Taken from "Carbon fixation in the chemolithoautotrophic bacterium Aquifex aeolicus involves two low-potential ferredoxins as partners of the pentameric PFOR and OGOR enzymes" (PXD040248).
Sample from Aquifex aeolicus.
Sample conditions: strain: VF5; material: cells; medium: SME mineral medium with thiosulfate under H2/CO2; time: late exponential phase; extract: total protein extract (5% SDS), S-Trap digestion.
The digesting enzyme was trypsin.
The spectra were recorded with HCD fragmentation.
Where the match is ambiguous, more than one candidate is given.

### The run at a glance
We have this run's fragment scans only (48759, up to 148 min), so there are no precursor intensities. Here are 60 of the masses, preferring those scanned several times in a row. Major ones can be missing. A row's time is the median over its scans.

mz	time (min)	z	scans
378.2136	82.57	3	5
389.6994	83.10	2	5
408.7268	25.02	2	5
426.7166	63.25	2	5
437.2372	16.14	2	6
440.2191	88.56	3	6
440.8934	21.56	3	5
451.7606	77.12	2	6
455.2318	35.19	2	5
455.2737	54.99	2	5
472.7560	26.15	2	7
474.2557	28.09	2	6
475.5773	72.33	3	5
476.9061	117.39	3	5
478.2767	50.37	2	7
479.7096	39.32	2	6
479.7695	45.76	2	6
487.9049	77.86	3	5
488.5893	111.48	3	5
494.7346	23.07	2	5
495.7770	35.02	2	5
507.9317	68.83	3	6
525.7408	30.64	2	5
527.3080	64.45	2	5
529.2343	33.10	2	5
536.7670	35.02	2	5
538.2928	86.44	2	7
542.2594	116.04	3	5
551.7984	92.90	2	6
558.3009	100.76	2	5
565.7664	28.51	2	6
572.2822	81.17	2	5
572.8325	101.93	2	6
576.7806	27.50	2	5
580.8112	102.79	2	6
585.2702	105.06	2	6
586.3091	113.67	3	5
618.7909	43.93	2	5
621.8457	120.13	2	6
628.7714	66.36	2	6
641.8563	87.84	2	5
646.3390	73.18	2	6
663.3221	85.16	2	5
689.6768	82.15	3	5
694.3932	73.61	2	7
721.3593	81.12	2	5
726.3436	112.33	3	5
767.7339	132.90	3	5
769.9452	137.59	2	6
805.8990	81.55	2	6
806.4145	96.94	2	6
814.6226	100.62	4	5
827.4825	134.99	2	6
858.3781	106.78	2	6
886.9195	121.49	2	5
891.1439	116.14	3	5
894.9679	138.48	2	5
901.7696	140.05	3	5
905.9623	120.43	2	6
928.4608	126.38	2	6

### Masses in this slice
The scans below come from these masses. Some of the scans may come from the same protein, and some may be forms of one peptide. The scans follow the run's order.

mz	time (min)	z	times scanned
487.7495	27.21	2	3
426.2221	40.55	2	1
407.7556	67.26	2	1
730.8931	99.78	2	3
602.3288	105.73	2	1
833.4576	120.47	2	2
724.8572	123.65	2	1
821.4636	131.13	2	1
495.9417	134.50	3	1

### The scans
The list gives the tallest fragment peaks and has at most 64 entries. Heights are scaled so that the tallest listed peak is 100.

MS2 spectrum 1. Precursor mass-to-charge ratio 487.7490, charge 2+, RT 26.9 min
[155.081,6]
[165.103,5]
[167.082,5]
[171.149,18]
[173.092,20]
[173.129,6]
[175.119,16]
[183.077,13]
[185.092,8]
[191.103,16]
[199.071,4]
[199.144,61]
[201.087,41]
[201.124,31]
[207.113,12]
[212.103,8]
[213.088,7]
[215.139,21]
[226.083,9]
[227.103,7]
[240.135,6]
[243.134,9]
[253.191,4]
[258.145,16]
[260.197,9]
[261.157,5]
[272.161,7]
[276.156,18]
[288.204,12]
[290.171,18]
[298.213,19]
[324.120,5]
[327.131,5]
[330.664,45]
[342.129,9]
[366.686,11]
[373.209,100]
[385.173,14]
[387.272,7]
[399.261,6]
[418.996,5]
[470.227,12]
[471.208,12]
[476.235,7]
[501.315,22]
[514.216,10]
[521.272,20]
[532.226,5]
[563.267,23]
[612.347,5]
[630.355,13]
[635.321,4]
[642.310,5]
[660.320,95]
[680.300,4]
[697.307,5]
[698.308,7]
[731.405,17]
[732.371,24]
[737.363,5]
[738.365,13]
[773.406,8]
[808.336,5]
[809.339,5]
Match: ENTENVLR
Match confidence: probable
From: ABC transporter (HlyB subfamily) (abcT5, O67184)
Peak labels: 175.119 y1; 226.083 b2-H2O; 288.204 y2; 327.131 b3-H2O; 387.272 y3; 501.315 y4; 612.347 y5-H2O; 630.355 y5; 731.405 y6

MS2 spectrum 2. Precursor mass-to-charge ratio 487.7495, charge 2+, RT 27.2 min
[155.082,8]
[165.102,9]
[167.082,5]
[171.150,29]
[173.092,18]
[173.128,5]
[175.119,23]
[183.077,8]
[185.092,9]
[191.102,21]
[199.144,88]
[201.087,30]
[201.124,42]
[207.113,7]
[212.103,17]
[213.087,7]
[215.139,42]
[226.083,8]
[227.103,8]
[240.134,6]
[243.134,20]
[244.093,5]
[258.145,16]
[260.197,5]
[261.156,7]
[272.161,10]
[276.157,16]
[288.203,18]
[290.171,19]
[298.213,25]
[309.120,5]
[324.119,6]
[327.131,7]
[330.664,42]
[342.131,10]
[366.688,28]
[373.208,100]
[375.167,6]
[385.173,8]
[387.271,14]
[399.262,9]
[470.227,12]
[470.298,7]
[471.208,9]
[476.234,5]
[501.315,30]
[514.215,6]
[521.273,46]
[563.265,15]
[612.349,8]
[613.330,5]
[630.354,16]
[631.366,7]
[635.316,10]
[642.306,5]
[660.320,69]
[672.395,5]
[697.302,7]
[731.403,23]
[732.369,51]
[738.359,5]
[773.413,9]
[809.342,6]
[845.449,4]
Same precursor as scan 1 and at about the same time. Recurring here: that scan's y1, y2, y3, y4, y5 and y6.
Match: ENTENVLR
Match confidence: probable
From: ABC transporter (HlyB subfamily) (abcT5, O67184)
Peak labels: 175.119 y1; 226.083 b2-H2O; 244.093 b2; 288.203 y2; 327.131 b3-H2O; 387.271 y3; 501.315 y4; 612.349 y5-H2O; 613.330 y5-NH3; 630.354 y5; 731.403 y6; 845.449 y7

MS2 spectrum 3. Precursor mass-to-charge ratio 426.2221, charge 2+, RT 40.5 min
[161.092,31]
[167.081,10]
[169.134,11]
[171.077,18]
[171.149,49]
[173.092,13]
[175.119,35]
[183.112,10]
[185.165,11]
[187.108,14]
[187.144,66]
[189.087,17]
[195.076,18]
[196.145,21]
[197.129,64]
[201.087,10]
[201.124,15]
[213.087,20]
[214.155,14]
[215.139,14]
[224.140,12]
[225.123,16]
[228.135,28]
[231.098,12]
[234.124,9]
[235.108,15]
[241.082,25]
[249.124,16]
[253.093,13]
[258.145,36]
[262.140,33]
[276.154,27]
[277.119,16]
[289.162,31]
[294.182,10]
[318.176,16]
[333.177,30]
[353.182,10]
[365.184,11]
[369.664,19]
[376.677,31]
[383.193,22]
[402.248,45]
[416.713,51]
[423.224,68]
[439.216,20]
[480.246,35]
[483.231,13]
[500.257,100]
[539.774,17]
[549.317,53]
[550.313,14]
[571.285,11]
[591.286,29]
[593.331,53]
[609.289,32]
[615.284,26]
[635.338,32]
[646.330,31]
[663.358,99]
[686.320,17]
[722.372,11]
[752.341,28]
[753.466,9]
Match: STNFLNR
Match confidence: secure
From: ABC transporter (HlyB subfamily) (abcT5, O67184)
Peak labels: 161.092 a2; 171.077 b2-H2O; 175.119 y1; 189.087 b2; 289.162 y2; 402.248 y3; 549.317 y4; 646.330 y5-NH3; 663.358 y5

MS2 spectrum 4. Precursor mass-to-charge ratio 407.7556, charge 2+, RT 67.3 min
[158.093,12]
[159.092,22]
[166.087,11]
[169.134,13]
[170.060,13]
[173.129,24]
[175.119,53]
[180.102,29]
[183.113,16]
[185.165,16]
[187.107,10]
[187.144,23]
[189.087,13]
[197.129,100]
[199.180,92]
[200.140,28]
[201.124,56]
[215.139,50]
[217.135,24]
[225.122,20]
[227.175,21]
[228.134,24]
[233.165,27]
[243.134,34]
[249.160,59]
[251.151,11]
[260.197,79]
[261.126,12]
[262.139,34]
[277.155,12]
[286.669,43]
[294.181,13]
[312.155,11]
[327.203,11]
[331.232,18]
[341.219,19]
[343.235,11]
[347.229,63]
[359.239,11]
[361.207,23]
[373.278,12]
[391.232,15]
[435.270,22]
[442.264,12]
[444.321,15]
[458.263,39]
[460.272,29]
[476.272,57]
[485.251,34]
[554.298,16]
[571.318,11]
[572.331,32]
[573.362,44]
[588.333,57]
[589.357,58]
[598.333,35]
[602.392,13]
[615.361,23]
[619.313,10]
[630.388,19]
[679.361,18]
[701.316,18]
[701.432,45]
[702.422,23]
Match: LLNLVDK
Match confidence: probable
From: ABC transporter (HlyB subfamily) (abcT5, O67184)
Peak labels: 199.180 a2; 227.175 b2; 262.139 y2; 341.219 b3; 361.207 y3; 588.333 y5

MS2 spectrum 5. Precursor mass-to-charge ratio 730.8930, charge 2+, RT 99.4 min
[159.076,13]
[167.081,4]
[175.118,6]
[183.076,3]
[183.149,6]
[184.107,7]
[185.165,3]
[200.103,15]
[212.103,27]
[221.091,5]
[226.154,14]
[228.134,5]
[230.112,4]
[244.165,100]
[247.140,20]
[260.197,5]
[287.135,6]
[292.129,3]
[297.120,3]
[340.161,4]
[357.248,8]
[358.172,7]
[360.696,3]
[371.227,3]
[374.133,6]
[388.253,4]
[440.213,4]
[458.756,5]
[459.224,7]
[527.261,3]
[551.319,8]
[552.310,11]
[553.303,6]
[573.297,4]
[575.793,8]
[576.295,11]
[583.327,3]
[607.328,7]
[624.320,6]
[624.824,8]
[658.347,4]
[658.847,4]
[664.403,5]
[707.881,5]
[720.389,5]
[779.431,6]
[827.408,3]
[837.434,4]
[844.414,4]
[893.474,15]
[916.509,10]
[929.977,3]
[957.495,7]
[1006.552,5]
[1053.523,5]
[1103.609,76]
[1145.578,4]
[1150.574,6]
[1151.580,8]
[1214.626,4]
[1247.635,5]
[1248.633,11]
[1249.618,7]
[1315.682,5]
Match: ASAQPINDLYQLK
Match confidence: secure
From: ABC transporter (HlyB subfamily) (abcT5, O67184)
Peak labels: 159.076 b2; 212.103 b3-H2O; 230.112 b3; 260.197 y2; 287.135 internal SAQ; 340.161 b4-H2O; 358.172 b4; 371.227 y3-NH3; 388.253 y3; 440.213 internal PIND; 551.319 y4; 552.310 y9++; 607.328 y10-H2O++; 664.403 y5; 779.431 y6; 893.474 y7; 1006.552 y8; 1103.609 y9; 1214.626 y10-NH3
Probably mixed in: YGLGQSTAVGIGGDPVHGLTHR, 3+, precursor 731.38. Ions: 175.118 y1; 221.091 b2; 583.327 y5; 720.389 y6; 916.509 y8; 1145.578 y11; 1315.682 y13

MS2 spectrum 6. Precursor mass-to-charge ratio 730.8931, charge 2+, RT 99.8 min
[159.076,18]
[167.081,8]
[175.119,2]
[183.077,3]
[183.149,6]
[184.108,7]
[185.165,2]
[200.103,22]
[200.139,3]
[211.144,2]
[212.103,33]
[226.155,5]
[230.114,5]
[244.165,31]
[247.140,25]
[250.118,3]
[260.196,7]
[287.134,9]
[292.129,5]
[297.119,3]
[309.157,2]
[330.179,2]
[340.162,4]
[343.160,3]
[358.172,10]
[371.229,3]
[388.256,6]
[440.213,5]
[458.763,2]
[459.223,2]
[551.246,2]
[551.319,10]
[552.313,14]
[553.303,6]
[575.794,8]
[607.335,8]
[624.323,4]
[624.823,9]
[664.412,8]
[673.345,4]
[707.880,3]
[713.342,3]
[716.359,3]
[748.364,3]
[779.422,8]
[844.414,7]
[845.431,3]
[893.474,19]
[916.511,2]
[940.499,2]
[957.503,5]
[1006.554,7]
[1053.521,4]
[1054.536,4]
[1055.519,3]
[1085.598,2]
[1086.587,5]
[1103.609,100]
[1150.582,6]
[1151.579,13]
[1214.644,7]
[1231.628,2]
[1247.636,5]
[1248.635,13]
Same precursor as scan 5 and at about the same time. Shared peaks include that scan's b4, y2, y3, y4, y7, y8, y9 and y9++.
Match: ASAQPINDLYQLK
Match confidence: secure
From: ABC transporter (HlyB subfamily) (abcT5, O67184)
Peak labels: 159.076 b2; 183.149 internal PI-CO; 200.103 internal AQ; 211.144 internal PI; 212.103 b3-H2O; 230.114 b3; 260.196 y2; 287.134 internal SAQ; 292.129 internal YQ; 330.179 a4; 340.162 b4-H2O; 343.160 internal IND; 358.172 b4; 371.229 y3-NH3; 388.256 y3; 440.213 internal PIND; 551.319 y4; 552.313 y9++; 607.335 y10-H2O++; 716.359 internal PINDLY; 893.474 y7; 1006.554 y8; 1055.519 b10-H2O; 1085.598 y9-H2O; 1086.587 y9-NH3; 1103.609 y9; 1214.644 y10-NH3

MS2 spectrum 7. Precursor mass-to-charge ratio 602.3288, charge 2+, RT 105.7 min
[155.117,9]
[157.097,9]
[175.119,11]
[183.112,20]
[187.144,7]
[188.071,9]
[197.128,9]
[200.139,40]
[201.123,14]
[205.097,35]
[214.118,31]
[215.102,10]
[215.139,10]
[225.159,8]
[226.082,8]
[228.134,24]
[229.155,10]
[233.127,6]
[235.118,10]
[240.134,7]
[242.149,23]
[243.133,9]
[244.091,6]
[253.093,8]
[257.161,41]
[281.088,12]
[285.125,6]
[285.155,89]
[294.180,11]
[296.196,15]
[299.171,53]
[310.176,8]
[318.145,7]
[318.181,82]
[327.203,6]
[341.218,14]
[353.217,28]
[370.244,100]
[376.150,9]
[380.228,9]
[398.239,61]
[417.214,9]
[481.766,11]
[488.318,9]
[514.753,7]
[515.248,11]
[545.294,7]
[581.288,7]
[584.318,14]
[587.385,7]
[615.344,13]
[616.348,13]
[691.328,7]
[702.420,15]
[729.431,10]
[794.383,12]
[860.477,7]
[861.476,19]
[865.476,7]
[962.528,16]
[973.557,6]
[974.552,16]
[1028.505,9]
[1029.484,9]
Match: unassigned

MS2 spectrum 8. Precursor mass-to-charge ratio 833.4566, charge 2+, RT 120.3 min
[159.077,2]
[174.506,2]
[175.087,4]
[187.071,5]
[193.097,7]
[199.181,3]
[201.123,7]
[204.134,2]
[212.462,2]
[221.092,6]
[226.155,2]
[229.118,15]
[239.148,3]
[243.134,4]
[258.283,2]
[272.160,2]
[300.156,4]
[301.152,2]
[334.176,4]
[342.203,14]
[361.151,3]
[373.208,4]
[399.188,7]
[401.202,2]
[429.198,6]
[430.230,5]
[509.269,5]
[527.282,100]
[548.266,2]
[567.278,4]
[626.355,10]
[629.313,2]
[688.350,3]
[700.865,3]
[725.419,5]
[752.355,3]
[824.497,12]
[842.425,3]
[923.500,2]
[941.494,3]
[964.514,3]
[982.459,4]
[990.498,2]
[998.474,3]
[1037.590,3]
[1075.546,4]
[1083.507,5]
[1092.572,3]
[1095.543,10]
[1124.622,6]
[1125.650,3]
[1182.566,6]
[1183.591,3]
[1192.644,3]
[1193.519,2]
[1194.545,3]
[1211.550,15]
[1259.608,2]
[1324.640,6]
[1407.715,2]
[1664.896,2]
Match: GEIELSNVVVVPPEGK
Match confidence: secure
From: ABC transporter (HlyB subfamily) (abcT5, O67184)
Peak labels: 159.077 a2; 187.071 b2; 201.123 internal LS; 204.134 y2; 243.134 internal EI; 272.160 a3; 300.156 b3; 301.152 internal SNV; 401.202 a4; 429.198 b4; 430.230 y4; 509.269 y5-H2O; 527.282 y5; 626.355 y6; 629.313 b6; 725.419 y7; 842.425 b8; 941.494 b9; 1037.590 y10; 1124.622 y11

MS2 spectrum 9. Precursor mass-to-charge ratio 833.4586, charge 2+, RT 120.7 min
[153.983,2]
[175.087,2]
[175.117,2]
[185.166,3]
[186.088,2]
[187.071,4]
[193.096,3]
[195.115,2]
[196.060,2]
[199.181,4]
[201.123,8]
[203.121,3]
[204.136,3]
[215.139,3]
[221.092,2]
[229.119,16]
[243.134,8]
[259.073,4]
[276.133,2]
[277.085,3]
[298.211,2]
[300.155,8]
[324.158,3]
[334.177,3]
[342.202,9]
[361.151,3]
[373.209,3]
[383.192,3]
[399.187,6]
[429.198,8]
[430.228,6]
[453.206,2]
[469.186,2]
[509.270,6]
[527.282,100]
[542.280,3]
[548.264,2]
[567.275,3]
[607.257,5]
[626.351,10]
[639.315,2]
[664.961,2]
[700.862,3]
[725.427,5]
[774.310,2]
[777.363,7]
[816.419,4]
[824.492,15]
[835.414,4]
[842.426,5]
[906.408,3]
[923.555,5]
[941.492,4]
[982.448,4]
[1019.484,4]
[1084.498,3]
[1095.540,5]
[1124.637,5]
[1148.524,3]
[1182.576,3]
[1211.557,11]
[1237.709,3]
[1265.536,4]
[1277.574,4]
The same precursor as scan 8 and at about the same time. Recurring here: scan 8's b8, b9, y2, y4, y5, y6, y7 and y11.
Match: GEIELSNVVVVPPEGK
Match confidence: secure
From: ABC transporter (HlyB subfamily) (abcT5, O67184)
Peak labels: 187.071 b2; 195.115 internal PP; 201.123 internal LS; 204.136 y2; 215.139 internal EI-CO; 243.134 internal EI; 298.211 internal VVV; 300.155 b3; 324.158 internal PPE; 429.198 b4; 430.228 y4; 509.270 y5-H2O; 527.282 y5; 542.280 b5; 626.351 y6; 725.427 y7; 824.492 y8; 842.426 b8; 923.555 y9; 941.492 b9; 1124.637 y11; 1237.709 y12

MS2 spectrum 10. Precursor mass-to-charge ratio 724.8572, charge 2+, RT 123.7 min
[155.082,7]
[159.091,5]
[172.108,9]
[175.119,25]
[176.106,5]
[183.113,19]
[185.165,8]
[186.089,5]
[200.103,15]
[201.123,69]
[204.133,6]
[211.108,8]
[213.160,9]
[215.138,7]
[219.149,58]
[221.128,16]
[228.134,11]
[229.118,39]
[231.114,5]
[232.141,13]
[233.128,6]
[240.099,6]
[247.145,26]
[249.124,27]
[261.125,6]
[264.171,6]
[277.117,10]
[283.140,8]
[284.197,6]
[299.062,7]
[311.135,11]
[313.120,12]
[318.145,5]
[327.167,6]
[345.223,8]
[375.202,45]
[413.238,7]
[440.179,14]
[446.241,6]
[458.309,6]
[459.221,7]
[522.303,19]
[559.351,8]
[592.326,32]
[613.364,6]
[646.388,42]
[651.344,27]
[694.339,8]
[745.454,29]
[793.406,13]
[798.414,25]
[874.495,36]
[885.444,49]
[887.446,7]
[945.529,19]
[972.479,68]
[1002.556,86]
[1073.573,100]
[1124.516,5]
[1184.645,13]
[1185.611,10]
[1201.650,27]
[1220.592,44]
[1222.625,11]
Match: EVFTSSFEYAIR
Match confidence: secure
From: ABC transporter (HlyB subfamily) (abcT5, O67184)
Peak labels: 175.119 y1; 201.123 a2; 211.108 b2-H2O; 229.118 b2; 440.179 internal FEY; 459.221 b4-H2O; 522.303 y4; 651.344 y5; 798.414 y6; 885.444 y7; 972.479 y8; 1220.592 y10
Probably mixed in: FVQAGAEVSTLLGR, 2+, precursor 724.40. Ions: 232.141 y2; 247.145 b2; 345.223 y3; 375.202 b3; 446.241 b4; 458.309 y4; 559.351 y5; 646.388 y6; 745.454 y7; 874.495 y8; 945.529 y9; 1002.556 y10; 1201.650 y12

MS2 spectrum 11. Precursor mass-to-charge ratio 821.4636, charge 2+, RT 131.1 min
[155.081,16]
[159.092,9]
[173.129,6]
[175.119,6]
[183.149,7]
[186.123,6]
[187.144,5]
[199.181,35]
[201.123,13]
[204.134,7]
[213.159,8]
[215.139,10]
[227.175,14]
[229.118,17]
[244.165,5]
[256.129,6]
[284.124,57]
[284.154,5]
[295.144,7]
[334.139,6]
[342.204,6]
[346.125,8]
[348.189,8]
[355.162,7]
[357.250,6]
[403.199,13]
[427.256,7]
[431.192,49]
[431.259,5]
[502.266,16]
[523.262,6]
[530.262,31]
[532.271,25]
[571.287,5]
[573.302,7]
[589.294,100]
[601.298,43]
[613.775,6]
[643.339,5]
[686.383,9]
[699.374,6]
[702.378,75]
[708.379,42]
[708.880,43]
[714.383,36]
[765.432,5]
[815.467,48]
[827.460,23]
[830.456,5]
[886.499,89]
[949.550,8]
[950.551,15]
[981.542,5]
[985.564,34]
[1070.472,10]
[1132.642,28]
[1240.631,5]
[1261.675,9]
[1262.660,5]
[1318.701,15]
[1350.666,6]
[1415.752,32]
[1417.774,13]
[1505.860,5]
Match: ILPGEFVAIIGPSGSGK
Match confidence: secure
From: ABC transporter (HlyB subfamily) (abcT5, O67184)
Peak labels: 155.081 internal PG; 186.123 y2-H2O; 199.181 a2; 204.134 y2; 227.175 b2; 284.124 internal PGE; 334.139 internal GEF; 348.189 y4; 431.192 internal PGEF; 530.262 internal PGEFV; 532.271 y6; 571.287 y7-H2O; 589.294 y7; 601.298 internal PGEFVA; 699.374 y15-H2O++; 702.378 y8; 708.379 y15++; 708.880 y15++ iso1; 815.467 y9; 827.460 b8; 886.499 y10; 985.564 y11; 1132.642 y12; 1261.675 y13; 1318.701 y14; 1415.752 y15

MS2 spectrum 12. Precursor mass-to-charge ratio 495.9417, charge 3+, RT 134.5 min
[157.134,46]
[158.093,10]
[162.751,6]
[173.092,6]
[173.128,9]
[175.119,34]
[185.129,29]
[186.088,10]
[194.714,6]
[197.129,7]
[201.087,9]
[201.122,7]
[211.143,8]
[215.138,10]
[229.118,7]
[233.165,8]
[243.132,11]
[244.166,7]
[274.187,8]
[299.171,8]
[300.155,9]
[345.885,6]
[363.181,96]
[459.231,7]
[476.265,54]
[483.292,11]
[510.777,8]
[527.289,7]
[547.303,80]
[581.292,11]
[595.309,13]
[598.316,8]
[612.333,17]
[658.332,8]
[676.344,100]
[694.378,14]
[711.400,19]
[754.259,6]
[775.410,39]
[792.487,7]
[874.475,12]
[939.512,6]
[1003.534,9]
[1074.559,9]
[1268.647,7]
Match: ALLNAEVVEALGMR
Match confidence: secure
From: ABC transporter (HlyB subfamily) (abcT5, O67184)
Peak labels: 157.134 a2; 158.093 y1-NH3; 173.092 internal AE-CO; 175.119 y1; 185.129 b2; 186.088 internal NA; 201.087 internal AE; 201.122 internal EV-CO; 229.118 internal EV; 299.171 internal LNA; 300.155 internal AEV; 363.181 y3; 459.231 y4-NH3; 476.265 y4; 483.292 b5; 547.303 y5; 595.309 b6-NH3; 612.333 b6; 658.332 y6-H2O; 676.344 y6; 694.378 b7-NH3; 711.400 b7; 775.410 y7; 874.475 y8; 939.512 b9; 1003.534 y9; 1074.559 y10

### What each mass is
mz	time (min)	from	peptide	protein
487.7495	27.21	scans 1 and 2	ENTENVLR	abcT5
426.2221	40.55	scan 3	STNFLNR	abcT5
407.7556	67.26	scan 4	LLNLVDK	abcT5
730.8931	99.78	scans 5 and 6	ASAQPINDLYQLK	abcT5
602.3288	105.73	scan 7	unknown	-
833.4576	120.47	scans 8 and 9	GEIELSNVVVVPPEGK	abcT5
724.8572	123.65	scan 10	EVFTSSFEYAIR	abcT5
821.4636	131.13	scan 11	ILPGEFVAIIGPSGSGK	abcT5
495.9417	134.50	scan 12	ALLNAEVVEALGMR	abcT5

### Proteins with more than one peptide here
- Scans 1, 2, 3, 4, 5, 6, 8, 9, 10, 11 and 12: 8 peptides of ABC transporter (HlyB subfamily) (abcT5, O67184). These scans cover residues 5-12, 98-109, 114-126, 193-213, 330-345, 356-372 and 530-536 of its 564 residues.